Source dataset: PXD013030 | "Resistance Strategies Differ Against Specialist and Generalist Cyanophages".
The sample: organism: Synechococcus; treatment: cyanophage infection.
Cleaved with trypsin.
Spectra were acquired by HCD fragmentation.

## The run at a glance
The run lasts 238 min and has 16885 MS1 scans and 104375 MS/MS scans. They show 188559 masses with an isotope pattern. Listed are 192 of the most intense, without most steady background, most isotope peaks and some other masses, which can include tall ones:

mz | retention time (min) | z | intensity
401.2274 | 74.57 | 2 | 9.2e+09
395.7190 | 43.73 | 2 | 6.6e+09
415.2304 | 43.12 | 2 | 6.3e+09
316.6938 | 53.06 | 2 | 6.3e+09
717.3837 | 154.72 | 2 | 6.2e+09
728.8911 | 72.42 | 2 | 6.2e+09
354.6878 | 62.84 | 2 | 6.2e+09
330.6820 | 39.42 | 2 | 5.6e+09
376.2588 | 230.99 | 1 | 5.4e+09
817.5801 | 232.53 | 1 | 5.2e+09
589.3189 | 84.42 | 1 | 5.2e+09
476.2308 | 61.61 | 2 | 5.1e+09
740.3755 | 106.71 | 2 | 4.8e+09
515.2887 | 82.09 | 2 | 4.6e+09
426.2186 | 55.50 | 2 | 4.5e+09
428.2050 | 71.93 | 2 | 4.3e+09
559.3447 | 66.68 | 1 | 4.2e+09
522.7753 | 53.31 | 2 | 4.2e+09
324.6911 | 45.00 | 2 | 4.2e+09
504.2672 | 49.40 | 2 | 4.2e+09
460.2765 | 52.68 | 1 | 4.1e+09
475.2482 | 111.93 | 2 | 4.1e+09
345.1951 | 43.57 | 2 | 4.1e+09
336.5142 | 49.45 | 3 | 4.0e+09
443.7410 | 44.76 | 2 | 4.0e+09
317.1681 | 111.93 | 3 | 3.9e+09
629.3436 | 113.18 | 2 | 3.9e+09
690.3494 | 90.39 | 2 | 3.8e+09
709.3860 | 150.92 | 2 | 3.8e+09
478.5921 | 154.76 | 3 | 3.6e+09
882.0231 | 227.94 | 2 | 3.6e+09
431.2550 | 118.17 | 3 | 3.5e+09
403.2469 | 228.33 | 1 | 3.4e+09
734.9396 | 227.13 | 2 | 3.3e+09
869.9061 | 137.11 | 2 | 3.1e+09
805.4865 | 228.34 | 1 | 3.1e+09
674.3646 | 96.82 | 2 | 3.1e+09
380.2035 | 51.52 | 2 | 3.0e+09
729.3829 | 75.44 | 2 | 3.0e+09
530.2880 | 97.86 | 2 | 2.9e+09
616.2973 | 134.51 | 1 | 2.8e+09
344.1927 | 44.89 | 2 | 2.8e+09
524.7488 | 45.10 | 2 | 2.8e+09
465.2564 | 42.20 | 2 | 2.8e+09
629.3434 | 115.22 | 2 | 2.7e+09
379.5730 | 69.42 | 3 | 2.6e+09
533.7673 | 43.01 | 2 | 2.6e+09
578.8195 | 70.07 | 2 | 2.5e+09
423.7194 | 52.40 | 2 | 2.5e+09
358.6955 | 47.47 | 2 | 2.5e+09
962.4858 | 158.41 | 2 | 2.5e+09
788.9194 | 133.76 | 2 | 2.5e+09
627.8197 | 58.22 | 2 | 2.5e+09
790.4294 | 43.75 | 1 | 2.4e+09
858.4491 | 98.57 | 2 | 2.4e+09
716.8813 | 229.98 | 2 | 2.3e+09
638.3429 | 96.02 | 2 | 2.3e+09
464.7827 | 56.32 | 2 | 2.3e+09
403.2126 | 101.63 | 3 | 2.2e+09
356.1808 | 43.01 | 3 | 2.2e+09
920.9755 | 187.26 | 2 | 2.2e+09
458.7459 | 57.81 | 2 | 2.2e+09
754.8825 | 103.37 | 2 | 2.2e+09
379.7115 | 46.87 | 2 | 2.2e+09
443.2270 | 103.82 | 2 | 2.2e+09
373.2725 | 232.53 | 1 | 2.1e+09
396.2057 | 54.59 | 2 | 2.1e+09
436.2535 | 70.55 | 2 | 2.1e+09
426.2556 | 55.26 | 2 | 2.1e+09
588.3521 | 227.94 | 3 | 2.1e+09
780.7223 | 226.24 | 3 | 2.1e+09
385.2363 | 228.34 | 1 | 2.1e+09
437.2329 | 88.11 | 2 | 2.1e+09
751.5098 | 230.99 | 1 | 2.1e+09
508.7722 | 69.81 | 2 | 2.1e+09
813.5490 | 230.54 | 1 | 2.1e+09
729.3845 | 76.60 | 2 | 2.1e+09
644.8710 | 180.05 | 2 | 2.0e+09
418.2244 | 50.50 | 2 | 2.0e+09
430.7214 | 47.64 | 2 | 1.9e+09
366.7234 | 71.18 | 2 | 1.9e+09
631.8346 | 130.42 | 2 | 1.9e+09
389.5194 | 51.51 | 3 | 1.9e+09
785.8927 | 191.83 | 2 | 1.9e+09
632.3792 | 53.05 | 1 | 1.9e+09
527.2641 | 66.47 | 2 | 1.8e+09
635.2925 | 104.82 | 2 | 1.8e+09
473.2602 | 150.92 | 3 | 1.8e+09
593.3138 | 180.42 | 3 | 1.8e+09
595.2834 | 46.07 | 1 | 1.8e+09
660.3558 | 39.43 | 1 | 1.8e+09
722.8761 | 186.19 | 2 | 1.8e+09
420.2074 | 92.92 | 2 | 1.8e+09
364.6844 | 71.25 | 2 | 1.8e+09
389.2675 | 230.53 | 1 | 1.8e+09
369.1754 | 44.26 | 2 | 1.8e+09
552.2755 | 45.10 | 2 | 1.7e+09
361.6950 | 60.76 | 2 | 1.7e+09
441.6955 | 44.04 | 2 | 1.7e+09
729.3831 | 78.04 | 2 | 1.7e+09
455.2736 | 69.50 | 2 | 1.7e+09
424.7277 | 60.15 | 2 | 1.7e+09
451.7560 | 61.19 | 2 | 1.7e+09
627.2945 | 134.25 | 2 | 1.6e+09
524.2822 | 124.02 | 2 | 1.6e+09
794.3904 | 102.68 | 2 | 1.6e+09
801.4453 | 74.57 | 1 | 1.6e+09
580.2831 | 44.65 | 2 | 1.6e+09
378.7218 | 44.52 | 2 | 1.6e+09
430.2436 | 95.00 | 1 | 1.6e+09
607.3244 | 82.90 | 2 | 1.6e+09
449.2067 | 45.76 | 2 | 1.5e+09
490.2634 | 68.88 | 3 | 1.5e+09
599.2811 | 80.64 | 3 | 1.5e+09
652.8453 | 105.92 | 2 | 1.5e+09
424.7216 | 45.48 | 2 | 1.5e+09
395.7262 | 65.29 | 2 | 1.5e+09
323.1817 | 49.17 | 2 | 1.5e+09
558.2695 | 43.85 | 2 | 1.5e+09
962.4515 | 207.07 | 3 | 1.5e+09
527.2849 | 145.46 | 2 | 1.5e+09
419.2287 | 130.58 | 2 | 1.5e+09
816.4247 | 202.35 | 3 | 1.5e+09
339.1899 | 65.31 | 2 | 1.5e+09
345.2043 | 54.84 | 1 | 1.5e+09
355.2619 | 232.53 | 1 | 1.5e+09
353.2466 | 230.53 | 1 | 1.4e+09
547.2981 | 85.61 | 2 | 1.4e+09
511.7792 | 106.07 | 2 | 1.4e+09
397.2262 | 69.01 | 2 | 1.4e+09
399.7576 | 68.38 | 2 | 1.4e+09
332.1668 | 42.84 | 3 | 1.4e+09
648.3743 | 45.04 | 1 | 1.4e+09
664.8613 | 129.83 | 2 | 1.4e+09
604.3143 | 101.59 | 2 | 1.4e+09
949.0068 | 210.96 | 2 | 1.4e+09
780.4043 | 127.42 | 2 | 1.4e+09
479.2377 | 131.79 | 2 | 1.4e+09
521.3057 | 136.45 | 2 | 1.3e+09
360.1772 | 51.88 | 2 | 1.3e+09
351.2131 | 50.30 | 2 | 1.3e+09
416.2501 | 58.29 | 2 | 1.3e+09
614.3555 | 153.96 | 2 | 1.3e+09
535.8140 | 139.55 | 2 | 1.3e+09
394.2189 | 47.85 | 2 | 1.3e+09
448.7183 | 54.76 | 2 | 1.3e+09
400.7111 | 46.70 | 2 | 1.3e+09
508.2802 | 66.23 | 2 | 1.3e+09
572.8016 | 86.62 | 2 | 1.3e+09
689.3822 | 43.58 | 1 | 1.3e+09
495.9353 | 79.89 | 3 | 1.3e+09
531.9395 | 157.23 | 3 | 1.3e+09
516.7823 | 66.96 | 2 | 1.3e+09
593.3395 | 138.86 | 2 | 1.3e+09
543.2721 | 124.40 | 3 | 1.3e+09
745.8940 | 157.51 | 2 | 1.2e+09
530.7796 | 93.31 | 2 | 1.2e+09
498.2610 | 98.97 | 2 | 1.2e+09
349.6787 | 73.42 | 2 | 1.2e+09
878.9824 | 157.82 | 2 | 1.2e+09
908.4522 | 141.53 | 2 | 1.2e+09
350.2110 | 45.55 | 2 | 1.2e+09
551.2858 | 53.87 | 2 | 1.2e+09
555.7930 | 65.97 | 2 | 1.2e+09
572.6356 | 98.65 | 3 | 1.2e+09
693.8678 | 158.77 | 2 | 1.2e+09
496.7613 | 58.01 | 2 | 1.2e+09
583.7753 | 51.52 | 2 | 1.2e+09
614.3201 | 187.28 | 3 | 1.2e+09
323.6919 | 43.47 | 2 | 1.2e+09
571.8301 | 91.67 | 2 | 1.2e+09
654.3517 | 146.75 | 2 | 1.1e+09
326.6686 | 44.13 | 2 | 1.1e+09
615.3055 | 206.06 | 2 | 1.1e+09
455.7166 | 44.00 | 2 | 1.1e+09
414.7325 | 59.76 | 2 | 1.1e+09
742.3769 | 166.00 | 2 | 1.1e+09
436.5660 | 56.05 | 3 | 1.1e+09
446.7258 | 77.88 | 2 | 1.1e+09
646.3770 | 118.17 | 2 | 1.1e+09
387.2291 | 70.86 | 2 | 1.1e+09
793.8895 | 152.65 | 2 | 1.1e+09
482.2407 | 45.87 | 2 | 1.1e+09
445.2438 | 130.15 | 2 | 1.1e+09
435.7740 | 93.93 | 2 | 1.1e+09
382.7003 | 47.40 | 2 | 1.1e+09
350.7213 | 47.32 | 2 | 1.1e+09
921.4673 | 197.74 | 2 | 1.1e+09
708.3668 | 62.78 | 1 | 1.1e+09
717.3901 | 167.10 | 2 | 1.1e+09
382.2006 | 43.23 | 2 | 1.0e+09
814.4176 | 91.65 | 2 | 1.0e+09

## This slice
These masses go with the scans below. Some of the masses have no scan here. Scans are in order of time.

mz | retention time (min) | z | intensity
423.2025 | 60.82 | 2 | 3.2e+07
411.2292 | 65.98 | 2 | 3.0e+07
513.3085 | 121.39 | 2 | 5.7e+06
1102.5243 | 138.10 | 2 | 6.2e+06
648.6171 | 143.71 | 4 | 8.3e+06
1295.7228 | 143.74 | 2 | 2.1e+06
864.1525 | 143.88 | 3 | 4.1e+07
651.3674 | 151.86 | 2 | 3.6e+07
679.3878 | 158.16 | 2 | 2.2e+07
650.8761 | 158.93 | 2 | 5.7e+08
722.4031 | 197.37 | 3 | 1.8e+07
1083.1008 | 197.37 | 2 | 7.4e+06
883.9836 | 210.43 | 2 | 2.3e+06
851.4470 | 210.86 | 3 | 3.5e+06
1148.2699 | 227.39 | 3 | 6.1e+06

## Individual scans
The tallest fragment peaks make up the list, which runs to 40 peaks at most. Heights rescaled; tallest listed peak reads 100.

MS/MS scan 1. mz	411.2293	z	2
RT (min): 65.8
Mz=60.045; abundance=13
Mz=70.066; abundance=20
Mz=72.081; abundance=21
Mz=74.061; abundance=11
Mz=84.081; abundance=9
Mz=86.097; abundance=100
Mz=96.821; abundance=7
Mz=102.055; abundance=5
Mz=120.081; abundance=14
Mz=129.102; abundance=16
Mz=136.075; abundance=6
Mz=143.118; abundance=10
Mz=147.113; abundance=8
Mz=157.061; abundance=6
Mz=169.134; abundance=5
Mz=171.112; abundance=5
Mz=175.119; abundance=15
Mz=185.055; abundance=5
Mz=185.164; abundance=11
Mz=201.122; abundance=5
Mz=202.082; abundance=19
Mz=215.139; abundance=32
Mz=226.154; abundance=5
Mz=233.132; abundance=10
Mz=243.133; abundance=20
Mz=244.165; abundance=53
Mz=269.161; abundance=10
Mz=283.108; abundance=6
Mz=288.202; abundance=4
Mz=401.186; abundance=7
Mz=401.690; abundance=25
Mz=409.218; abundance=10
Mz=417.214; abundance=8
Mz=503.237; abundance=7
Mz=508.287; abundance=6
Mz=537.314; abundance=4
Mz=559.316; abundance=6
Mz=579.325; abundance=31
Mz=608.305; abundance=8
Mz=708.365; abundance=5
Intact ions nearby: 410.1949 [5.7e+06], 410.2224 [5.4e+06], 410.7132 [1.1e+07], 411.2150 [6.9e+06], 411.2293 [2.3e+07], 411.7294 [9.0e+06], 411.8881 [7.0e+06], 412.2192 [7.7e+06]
Fragment assignments: imm(L/I) (86.097), a2 (215.139), y5 (579.325), imm(V) (72.081), b2 (243.133), y1 (175.119), y3 (409.218), AV-CO internal (143.118), imm(Y) (136.075), y4 (508.287), imm(E) (102.055), AV internal (171.112), y6 (708.365)
Assignment: LEAVAYR
Confidence in the match: confident, 98%

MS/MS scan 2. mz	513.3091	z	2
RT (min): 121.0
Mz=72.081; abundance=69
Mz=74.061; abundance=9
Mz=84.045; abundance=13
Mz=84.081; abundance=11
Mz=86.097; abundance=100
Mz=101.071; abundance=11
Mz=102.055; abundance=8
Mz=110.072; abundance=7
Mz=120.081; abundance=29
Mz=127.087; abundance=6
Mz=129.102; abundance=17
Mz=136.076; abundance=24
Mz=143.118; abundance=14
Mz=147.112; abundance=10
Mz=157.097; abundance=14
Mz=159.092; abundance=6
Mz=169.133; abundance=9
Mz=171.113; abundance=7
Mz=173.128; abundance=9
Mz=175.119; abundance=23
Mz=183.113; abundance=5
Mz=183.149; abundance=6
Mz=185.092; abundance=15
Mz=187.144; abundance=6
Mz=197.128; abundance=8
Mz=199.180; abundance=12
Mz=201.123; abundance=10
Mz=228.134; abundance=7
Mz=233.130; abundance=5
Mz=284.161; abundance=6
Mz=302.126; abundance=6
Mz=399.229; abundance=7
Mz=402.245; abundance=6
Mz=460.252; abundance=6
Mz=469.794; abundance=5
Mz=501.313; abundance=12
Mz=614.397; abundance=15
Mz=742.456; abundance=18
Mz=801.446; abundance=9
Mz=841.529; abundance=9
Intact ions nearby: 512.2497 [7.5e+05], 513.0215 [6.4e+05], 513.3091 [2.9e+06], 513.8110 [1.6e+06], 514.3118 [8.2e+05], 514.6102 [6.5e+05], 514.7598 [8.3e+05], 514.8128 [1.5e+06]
Fragment assignments: imm(L/I) (86.097), imm(V) (72.081), y1 (175.119), y6 (742.456), b2 (185.092), y5 (614.397), a2 (157.097), imm(Q-NH3) (84.045), y4 (501.313), imm(Q) (101.071), y7 (841.529), PV-CO internal (169.133), PV internal (197.128), VQ internal (228.134), y3 (402.245), b3 (284.161), y8^2 (469.794)
Assignment: SPVQLVLNR
Confidence in the match: confident, 99%

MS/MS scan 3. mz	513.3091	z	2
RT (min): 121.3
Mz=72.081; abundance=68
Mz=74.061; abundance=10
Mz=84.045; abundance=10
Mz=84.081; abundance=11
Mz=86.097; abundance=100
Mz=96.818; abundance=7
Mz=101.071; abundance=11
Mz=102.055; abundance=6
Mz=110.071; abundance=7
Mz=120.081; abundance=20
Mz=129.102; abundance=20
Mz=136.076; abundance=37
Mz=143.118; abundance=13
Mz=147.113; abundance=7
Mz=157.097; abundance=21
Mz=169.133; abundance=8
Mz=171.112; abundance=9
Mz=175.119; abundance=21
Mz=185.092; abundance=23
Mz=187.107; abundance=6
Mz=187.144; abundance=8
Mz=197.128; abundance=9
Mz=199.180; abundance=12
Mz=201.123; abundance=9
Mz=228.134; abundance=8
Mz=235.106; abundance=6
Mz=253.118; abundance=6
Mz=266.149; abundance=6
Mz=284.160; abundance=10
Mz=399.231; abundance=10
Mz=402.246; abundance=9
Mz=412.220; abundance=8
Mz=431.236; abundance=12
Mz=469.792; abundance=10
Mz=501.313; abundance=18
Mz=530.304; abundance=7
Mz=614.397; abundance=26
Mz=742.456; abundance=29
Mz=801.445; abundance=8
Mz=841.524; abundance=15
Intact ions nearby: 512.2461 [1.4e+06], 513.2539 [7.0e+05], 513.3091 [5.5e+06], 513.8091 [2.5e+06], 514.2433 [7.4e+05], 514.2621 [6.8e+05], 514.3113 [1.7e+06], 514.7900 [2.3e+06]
Same precursor as scan 2 and at about the same time. The peaks in common include that scan's b3, y1, y3, y4, y5, y6, y7 and y8^2.
Fragment assignments: imm(L/I) (86.097), imm(V) (72.081), y6 (742.456), y5 (614.397), b2 (185.092), y1 (175.119), a2 (157.097), y4 (501.313), y7 (841.524), imm(Q) (101.071), b3 (284.160), imm(Q-NH3) (84.045), y8^2 (469.792), y3 (402.246), PV internal (197.128), PV-CO internal (169.133), VQ internal (228.134), b4 (412.220), b3-H2O (266.149)
Assignment: SPVQLVLNR
Confidence in the match: confident, 99%

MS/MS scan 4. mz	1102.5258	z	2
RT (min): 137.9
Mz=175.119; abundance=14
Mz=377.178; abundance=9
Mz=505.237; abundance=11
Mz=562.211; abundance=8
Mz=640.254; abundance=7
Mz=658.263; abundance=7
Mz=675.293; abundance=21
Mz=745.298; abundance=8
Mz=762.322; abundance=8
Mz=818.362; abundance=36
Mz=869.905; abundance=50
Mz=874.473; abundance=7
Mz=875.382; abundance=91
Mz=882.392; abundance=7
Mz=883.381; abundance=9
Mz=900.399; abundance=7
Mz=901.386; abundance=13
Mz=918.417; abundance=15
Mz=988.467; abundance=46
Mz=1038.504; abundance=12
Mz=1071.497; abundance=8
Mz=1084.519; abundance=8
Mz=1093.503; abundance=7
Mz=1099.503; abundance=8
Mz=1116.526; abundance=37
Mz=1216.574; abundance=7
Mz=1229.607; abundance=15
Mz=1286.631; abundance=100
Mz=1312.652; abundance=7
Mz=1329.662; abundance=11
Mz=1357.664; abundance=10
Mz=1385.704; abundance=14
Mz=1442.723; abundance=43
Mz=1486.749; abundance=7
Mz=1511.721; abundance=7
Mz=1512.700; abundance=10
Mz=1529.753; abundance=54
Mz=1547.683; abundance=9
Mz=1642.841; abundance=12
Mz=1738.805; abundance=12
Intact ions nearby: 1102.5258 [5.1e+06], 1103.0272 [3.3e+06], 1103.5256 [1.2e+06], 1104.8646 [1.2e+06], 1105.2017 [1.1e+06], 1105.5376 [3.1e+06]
Fragment assignments: y12 (1286.631), y8 (875.382), y15 (1529.753), y9 (988.467), y14 (1442.723), y10 (1116.526), y7 (818.362), b7 (675.293), b10 (918.417), y11 (1229.607), y13 (1385.704), y1 (175.119), b10-NH3 (901.386), y16 (1642.841), y4 (505.237), b14 (1329.662), y3 (377.178), y10-NH3 (1099.503), b8-NH3 (745.298), b8 (762.322), b12-NH3 (1071.497), b6 (562.211), b10-H2O (900.399), b13 (1216.574), b7-NH3 (658.263)
Assignment: DSTSGNLSGVGLQLGPSEQSDR
Confidence in the match: confident, 99%

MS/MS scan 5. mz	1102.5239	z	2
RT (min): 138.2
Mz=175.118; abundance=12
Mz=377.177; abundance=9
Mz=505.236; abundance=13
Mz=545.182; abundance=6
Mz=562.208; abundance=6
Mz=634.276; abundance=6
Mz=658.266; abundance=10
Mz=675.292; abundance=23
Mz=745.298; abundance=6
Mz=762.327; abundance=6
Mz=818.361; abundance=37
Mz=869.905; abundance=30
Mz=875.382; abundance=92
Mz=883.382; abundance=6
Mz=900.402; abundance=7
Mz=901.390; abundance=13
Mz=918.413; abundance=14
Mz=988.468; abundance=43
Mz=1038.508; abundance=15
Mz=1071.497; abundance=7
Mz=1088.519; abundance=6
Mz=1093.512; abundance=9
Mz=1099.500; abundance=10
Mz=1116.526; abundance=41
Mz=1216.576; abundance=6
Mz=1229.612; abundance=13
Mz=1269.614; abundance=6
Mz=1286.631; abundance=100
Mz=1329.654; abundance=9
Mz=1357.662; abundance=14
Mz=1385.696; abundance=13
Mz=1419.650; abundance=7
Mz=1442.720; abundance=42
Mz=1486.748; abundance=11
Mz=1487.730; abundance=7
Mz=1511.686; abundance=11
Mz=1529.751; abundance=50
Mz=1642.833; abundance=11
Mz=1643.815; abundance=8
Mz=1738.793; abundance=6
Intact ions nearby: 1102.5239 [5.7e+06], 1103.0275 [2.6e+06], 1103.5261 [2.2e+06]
Same precursor as scan 4 and at about the same time. Shared peaks include that scan's y9, y10, y11, y12, y13, y14, y15 and y16.
Fragment assignments: y12 (1286.631), y8 (875.382), y15 (1529.751), y9 (988.468), y14 (1442.720), y10 (1116.526), y7 (818.361), b7 (675.292), b10 (918.413), y13 (1385.696), b10-NH3 (901.390), y4 (505.236), y11 (1229.612), y1 (175.118), y16 (1642.833), y10-NH3 (1099.500), b7-NH3 (658.266), precursor-H2O^2 (1093.512), y3 (377.177), b14 (1329.654), b10-H2O (900.402), b12-NH3 (1071.497), b12 (1088.519), y5 (634.276), b8-NH3 (745.298), b6-NH3 (545.182), b8 (762.327), b13 (1216.576), y12-NH3 (1269.614), b6 (562.208)
Assignment: DSTSGNLSGVGLQLGPSEQSDR
Confidence in the match: confident, 99%

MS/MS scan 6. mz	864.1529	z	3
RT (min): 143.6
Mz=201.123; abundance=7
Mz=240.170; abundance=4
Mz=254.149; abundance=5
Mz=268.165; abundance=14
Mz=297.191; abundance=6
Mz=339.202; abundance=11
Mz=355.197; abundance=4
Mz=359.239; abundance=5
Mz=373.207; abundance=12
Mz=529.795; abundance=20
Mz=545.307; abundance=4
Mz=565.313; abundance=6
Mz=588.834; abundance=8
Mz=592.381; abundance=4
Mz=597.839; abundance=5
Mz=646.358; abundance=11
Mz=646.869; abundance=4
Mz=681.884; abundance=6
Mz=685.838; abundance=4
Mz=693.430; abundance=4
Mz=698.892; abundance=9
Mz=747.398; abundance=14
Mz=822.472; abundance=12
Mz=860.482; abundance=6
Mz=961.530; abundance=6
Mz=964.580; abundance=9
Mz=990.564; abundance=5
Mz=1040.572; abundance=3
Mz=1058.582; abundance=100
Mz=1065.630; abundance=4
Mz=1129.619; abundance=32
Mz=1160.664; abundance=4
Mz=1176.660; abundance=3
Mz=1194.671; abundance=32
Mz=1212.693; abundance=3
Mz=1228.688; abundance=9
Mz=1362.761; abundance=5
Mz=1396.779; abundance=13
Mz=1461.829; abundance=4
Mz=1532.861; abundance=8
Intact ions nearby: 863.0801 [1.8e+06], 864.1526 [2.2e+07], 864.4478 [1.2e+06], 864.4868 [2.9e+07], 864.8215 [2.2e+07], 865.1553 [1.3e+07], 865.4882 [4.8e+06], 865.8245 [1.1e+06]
Fragment assignments: y10 (1058.582), y11 (1129.619), b12 (1194.671), y10^2 (529.795), PAV internal (268.165), y7 (747.398), y14 (1396.779), b4 (373.207), PAVA internal (339.202), y12 (1228.688), y14^2 (698.892), b10 (964.580), b16 (1532.861), b12-H2O^2 (588.834), b2 (201.123), y8 (860.482), y9 (961.530), b14^2 (681.884), y11^2 (565.313), PAK internal (297.191), b3-H2O (254.149), y3 (359.239), b14 (1362.761), b12^2 (597.839), PAKPVV internal (592.381), b15 (1461.829), b11 (1065.630), b4-H2O (355.197), y5 (545.307), b12-H2O (1176.660), y10-H2O (1040.572)
Assignment: VTATPAKPVVTEPAVAPTLTTADAIR
Confidence in the match: confident, 99%

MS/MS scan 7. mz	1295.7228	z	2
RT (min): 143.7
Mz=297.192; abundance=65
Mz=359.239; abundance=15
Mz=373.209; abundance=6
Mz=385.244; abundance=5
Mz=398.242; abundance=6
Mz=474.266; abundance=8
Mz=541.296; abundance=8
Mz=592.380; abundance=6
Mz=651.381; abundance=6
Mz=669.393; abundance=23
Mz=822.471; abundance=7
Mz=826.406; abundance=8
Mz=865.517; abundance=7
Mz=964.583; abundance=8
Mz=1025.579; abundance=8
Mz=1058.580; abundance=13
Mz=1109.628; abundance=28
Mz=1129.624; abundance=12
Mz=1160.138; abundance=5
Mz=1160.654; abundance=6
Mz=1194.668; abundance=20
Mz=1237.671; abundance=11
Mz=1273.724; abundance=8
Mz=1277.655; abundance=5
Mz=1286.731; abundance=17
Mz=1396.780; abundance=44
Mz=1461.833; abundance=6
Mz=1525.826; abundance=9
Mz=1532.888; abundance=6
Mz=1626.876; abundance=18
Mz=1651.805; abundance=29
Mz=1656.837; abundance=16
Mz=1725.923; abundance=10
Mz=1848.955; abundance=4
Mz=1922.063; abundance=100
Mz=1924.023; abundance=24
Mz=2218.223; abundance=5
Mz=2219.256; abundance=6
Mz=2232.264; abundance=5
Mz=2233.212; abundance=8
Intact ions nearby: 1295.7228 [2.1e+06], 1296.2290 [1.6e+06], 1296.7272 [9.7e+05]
The same neutral mass as scan 6, at another charge and at about the same time. Shared peaks include scan 6's b10, b12, b15, b16, y3, y10, y11 and y14.
Fragment assignments: y19 (1922.063), PAK internal (297.192), y14 (1396.780), y22^2 (1109.628), b7 (669.393), b12 (1194.668), y16 (1626.876), precursor-H2O^2 (1286.731), y3 (359.239), y10 (1058.580), y11 (1129.624), y25-NH3^2 (1237.671), y17 (1725.923), y15 (1525.826), y4 (474.266), b10 (964.583), b13-H2O (1273.724), y20^2 (1025.579), b6 (541.296), b9 (865.517), b4 (373.209), PAKPVV internal (592.380), b16 (1532.888), b15 (1461.833), TPAK internal (398.242), b7-H2O (651.381), y22 (2218.223), y23^2 (1160.138)
Assignment: VTATPAKPVVTEPAVAPTLTTADAIR
Confidence in the match: probable, 90%

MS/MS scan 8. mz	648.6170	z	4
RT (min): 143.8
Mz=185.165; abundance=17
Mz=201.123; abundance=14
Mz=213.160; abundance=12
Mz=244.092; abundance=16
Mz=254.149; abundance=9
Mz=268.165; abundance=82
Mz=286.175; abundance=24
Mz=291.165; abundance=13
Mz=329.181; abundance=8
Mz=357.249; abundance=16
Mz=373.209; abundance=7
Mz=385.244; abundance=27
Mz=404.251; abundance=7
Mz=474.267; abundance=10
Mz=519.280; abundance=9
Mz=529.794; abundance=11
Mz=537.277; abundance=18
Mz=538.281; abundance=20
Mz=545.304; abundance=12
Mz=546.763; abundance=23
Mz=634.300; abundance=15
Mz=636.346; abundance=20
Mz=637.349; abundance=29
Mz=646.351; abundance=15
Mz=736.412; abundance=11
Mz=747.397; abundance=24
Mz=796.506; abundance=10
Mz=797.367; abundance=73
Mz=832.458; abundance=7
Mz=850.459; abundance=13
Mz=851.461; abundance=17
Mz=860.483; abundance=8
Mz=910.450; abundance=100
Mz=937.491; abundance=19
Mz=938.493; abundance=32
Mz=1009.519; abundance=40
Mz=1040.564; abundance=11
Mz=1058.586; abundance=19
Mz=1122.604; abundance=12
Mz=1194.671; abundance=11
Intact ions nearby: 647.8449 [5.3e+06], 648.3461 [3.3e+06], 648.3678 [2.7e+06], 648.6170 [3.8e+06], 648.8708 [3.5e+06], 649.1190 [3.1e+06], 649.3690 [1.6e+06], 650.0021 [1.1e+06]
Fragment assignments: PAV internal (268.165), y7 (747.397), y10 (1058.586), y6 (646.351), b2 (201.123), y5 (545.304), b12 (1194.671), y10^2 (529.794), y10-H2O (1040.564), y4 (474.267), b3-H2O (254.149), y8 (860.483), b4 (373.209)
Assignment: VTATPAKPVVTEPAVAPTLTTADAIR with an M+1 precursor
Confidence in the match: probable, 90%

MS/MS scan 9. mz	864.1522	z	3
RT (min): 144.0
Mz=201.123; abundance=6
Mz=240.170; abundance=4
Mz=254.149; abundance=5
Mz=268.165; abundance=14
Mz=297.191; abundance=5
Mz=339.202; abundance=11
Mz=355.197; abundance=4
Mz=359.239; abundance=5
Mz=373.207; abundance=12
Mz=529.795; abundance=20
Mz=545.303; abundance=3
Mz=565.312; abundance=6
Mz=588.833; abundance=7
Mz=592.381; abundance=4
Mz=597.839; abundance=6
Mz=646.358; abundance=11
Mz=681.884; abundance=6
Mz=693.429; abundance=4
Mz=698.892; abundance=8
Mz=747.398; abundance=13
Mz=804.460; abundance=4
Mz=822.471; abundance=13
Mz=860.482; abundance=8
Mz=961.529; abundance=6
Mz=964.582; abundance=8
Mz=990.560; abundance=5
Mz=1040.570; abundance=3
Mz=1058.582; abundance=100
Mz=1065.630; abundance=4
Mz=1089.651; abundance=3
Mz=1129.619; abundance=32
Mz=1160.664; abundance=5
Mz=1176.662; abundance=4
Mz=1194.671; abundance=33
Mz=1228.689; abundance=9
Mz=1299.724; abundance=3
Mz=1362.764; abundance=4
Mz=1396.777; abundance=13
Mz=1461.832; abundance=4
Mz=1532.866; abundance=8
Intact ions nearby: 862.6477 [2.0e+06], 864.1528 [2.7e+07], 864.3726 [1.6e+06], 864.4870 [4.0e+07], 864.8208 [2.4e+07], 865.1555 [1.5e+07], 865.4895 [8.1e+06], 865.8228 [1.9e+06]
The same precursor as scan 6 and at about the same time. The peaks in common include that scan's y9, y10, y10^2, y11, y11^2, y12, y14 and y14^2.
Fragment assignments: y10 (1058.582), b12 (1194.671), y11 (1129.619), y10^2 (529.795), PAV internal (268.165), y7 (747.398), y14 (1396.777), b4 (373.207), PAVA internal (339.202), y12 (1228.689), y14^2 (698.892), b10 (964.582), b16 (1532.866), y8 (860.482), b12-H2O^2 (588.833), b14^2 (681.884), y9 (961.529), b2 (201.123), y11^2 (565.312), b12^2 (597.839), PAK internal (297.191), b3-H2O (254.149), y3 (359.239), b11 (1065.630), b14 (1362.764), PAKPVV internal (592.381), b15 (1461.832), b4-H2O (355.197), b12-H2O (1176.662), y10-H2O (1040.570), y5 (545.303), y13 (1299.724)
Assignment: VTATPAKPVVTEPAVAPTLTTADAIR
Confidence in the match: confident, 99%

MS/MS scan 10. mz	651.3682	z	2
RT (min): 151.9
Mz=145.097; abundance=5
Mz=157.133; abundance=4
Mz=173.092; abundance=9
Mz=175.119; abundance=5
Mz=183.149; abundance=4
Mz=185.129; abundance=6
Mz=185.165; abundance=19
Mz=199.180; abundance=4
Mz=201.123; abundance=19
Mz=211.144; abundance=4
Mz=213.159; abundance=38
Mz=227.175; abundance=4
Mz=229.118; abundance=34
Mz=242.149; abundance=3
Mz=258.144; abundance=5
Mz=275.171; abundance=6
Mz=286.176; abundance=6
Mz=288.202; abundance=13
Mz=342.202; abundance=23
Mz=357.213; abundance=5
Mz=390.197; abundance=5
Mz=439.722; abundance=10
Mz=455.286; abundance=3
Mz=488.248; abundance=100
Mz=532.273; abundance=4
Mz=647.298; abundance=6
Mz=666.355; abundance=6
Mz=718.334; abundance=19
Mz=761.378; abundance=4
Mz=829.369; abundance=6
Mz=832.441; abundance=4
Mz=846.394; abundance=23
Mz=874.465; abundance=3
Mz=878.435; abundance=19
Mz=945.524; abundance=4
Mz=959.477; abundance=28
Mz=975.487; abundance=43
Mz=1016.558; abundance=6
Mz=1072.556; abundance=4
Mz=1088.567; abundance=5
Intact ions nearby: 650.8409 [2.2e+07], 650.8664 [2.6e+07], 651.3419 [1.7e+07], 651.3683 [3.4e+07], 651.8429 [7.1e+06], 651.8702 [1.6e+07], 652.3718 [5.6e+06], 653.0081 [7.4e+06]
Fragment assignments: b2 (173.092), y9 (1016.558), y2 (275.171), b3 (286.176), b4 (357.213), y2-NH3 (258.144), a2 (145.097), y3 (390.197), y7 (832.441), y8 (945.524)
Assignment: TAIAIDTILN[+0.9840]QK
Confidence in the match: probable, 85%
Other possibilities: none of these [unlikely, 15%]
Apparently also in the isolation window: LVIPPDLAYGSR (2+, m/z 650.87): y1 (175.119), b2 (213.159), y6 (666.355), y8 (878.435), y9 (975.487), y10 (1088.567)

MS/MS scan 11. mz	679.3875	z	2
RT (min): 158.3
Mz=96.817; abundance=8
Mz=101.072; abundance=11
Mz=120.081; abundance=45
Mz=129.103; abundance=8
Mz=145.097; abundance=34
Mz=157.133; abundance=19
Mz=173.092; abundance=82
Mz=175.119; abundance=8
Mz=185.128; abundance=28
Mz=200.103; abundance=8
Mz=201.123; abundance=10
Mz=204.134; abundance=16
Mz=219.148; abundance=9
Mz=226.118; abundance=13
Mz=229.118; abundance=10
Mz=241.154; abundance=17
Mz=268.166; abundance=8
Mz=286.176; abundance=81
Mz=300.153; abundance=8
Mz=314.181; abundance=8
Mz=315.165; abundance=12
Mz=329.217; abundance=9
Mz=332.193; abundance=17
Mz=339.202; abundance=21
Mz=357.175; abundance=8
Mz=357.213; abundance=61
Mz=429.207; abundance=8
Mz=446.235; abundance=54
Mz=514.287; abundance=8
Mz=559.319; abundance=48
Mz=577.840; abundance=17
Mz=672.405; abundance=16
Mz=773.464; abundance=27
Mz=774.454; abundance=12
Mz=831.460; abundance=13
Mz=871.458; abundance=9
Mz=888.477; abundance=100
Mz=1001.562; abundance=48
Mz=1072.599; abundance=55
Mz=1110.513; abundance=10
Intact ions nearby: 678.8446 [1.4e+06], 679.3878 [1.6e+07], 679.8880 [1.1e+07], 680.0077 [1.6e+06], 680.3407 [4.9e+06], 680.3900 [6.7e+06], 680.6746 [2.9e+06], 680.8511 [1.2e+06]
Fragment assignments: none made
Assignment: unassigned

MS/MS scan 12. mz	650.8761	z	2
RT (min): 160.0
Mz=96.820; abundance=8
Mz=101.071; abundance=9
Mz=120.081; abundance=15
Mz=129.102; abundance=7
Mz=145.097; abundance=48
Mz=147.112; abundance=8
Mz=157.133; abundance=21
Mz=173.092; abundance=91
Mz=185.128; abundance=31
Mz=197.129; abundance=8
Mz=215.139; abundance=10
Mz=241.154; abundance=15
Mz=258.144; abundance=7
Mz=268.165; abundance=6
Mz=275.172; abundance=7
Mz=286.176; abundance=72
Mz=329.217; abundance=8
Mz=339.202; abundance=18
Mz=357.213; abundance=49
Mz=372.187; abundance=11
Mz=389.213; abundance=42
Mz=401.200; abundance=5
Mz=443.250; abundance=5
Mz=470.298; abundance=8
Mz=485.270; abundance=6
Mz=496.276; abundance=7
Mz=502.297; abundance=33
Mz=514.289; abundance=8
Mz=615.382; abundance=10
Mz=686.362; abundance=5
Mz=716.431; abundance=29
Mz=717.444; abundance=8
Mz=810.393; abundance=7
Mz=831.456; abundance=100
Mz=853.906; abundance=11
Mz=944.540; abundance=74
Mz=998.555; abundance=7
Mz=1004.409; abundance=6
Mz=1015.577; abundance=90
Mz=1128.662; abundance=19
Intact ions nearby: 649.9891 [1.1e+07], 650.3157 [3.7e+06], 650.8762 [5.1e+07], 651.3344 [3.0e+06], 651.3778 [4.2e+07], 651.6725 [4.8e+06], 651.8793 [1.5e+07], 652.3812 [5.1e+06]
Against scan 10, the neutral mass is about 0.98 Da lighter. Shared peaks include scan 10's b2, b3, b4 and y2. Moved by the same mass: that scan's y3 to 389.213, y7 to 831.456, y8 to 944.540, y9 to 1015.577.
Fragment assignments: y7 (831.456), b2 (173.092), y9 (1015.577), y8 (944.540), b3 (286.176), b4 (357.213), a2 (145.097), y3 (389.213), y4 (502.297), AI internal (185.128), y6 (716.431), AI-CO internal (157.133), y10 (1128.662), b4-H2O (339.202), y3-NH3 (372.187), TI internal (215.139), y5 (615.382), imm(Q) (101.071), b5 (470.298), TI-H2O internal (197.129), y1 (147.112), a4 (329.217), y2 (275.172), y2-NH3 (258.144), y9-NH3 (998.555), y1-H2O (129.102), b3-H2O (268.165), y4-NH3 (485.270), AIDT internal (401.200), IDTI internal (443.250)
Assignment: TAIAIDTILNQK
Confidence in the match: confident, 99%

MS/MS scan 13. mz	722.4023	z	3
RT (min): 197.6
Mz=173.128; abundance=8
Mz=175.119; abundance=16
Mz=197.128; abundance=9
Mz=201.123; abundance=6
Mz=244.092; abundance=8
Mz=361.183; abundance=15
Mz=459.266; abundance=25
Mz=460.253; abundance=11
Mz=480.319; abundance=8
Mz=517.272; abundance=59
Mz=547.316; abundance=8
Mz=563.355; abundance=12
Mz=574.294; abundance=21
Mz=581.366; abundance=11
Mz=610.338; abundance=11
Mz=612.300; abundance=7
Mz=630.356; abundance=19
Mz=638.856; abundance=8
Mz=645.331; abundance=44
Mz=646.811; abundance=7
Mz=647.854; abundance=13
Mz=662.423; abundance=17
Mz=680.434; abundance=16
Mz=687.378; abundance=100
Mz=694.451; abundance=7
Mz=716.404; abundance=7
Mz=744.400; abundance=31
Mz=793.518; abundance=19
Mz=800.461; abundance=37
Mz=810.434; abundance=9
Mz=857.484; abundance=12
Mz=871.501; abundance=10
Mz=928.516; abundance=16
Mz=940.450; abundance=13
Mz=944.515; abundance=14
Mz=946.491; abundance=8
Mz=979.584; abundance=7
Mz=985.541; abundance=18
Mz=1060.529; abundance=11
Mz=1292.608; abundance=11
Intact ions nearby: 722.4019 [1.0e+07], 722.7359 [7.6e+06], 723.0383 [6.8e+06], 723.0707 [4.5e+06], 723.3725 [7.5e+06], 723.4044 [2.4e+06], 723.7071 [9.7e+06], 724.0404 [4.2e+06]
Fragment assignments: y7 (687.378), y5 (517.272), y8 (800.461), y6 (630.356), b8 (793.518), y11 (985.541), b7-H2O (662.423), y1 (175.119), b7 (680.434), y10 (928.516), y3 (361.183), b6-H2O (563.355), y4 (460.253), b6 (581.366), y9 (871.501), b2 (197.128), TV-CO internal (173.128), GEG internal (244.092), b5 (480.319), b10 (979.584), precursor-H2O^3 (716.404), TV internal (201.123)
Assignment: VPVIATVIGEGGSGGALGIGVADR
Confidence in the match: confident, 99%
Apparently also in the isolation window: TPFLGTVTENYSLVADGGIGR (3+, m/z 723.04): y5 (459.266), y6 (574.294), y7 (645.331), y8 (744.400), y9 (857.484), y10 (944.515), b9 (946.491), b10 (1060.529)

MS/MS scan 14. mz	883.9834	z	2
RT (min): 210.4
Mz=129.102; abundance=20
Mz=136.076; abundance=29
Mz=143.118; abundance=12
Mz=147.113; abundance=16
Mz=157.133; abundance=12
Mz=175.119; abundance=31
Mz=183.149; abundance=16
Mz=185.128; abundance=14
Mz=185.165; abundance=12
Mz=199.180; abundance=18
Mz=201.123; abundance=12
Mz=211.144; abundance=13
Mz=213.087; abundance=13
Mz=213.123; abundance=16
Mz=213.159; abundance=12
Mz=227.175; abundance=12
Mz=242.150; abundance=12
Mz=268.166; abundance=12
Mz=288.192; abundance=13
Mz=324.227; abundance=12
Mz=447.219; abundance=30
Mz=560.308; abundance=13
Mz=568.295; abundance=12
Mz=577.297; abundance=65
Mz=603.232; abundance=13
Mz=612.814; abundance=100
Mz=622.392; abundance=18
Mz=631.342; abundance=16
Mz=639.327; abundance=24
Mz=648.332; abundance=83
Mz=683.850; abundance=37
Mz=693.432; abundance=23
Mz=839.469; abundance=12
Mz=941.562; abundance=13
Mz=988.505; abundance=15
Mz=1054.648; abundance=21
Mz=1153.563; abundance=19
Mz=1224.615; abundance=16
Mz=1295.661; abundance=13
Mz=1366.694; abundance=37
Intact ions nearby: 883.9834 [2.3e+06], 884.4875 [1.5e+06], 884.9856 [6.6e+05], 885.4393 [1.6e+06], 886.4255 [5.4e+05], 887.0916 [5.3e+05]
Fragment assignments: b17 (1366.694), b8 (693.432), b7 (622.392), b15 (1224.615), a2 (183.149), b2 (211.144), y3 (288.192), b16 (1295.661), b3 (324.227), PIG internal (268.166), IGA internal (242.150)
Assignment: IPIGAGLAGGSSDGAAALVGL
Confidence in the match: probable, 90%

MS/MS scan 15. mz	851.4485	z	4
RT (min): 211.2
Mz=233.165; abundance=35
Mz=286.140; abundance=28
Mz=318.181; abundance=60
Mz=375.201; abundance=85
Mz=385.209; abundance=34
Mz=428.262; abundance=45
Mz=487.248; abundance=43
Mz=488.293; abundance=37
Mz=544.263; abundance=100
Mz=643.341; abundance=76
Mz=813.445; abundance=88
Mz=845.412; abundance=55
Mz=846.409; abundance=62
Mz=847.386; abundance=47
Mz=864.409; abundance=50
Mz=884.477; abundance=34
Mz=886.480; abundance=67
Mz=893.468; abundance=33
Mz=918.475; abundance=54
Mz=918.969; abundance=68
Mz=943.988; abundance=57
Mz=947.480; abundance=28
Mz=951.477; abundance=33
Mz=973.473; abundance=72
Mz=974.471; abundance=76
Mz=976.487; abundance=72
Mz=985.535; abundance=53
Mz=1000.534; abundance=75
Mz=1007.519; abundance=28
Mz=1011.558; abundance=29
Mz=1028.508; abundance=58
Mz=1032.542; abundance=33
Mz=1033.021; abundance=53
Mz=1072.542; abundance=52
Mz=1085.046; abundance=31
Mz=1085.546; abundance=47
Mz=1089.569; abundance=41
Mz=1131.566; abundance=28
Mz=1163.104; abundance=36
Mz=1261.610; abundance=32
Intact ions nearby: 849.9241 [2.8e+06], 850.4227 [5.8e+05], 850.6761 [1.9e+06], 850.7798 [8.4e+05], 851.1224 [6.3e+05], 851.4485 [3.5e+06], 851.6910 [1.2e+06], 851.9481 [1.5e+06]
Fragment assignments: y6 (544.263), y9 (813.445), y7 (643.341), y20^2 (1000.534), b8-H2O (846.409), y11 (985.535), b8 (864.409), b8-NH3 (847.386), y5 (487.248), y10 (884.477), b11 (1131.566)
Assignment: ETYNSLGVPIGATVQAIQAM[+15.9949]KEVTAGLVGPDAGK with an M+1 precursor
Confidence in the match: probable, 90%

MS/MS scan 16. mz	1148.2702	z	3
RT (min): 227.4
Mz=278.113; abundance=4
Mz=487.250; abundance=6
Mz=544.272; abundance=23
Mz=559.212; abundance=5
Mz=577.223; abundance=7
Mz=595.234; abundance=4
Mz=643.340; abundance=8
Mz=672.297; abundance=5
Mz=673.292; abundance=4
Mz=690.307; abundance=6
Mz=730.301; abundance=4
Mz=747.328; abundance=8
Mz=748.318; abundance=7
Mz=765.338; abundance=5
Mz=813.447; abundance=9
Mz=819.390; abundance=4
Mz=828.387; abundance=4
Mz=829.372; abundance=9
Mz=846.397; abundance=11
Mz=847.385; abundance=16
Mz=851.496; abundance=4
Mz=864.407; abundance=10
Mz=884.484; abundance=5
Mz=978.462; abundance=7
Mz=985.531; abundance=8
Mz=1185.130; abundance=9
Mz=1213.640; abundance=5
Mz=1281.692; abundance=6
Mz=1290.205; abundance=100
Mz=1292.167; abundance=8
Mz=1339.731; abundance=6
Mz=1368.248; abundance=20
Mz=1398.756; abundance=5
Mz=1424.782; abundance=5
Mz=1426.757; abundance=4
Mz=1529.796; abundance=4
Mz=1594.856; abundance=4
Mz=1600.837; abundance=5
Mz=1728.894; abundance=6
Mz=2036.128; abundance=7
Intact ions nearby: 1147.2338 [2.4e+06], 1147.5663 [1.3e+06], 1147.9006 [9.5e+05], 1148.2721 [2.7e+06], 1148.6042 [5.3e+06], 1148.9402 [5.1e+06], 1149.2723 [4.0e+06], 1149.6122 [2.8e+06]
Fragment assignments: y26^2 (1290.205), y6 (544.272), y28^2 (1368.248), b8-NH3 (847.385), b8-H2O (846.397), b8 (864.407), y24^2 (1185.130), y9 (813.447), b7-H2O (747.328), y7 (643.340), y11 (985.531), b7-NH3 (748.318), b5-H2O (577.223), y17 (1728.894), b6-H2O (690.307), y5 (487.250), y27^2 (1339.731), y26-NH3^2 (1281.692), y16 (1600.837), y29^2 (1424.782), y13 (1213.640), b7 (765.338), y10 (884.484), y14 (1398.756), y15 (1529.796), b5 (595.234), YN internal (278.113)
Assignment: ETYNSLGVPIGATVQAIQAMK[+57.0215]EVTAGLVGPDAGK
Confidence in the match: possible, 40%
Other possibilities: none of these [possible, 60%]

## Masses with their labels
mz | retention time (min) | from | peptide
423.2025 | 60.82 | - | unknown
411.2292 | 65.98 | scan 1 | LEAVAYR
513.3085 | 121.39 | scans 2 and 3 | SPVQLVLNR
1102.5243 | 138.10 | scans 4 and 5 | DSTSGNLSGVGLQLGPSEQSDR
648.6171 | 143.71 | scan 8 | VTATPAKPVVTEPAVAPTLTTADAIR with an M+1 precursor
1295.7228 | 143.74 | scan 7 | VTATPAKPVVTEPAVAPTLTTADAIR
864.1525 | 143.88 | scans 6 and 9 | VTATPAKPVVTEPAVAPTLTTADAIR
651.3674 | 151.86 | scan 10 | TAIAIDTILN[+0.9840]QK
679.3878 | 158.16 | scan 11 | unknown
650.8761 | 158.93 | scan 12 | TAIAIDTILNQK
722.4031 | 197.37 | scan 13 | VPVIATVIGEGGSGGALGIGVADR
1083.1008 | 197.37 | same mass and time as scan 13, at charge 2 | VPVIATVIGEGGSGGALGIGVADR
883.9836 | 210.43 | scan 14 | IPIGAGLAGGSSDGAAALVGL
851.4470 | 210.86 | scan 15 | ETYNSLGVPIGATVQAIQAM[+15.9949]KEVTAGLVGPDAGK with an M+1 precursor
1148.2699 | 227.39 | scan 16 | ETYNSLGVPIGATVQAIQAMK[+57.0215]EVTAGLVGPDAGK (only a guess)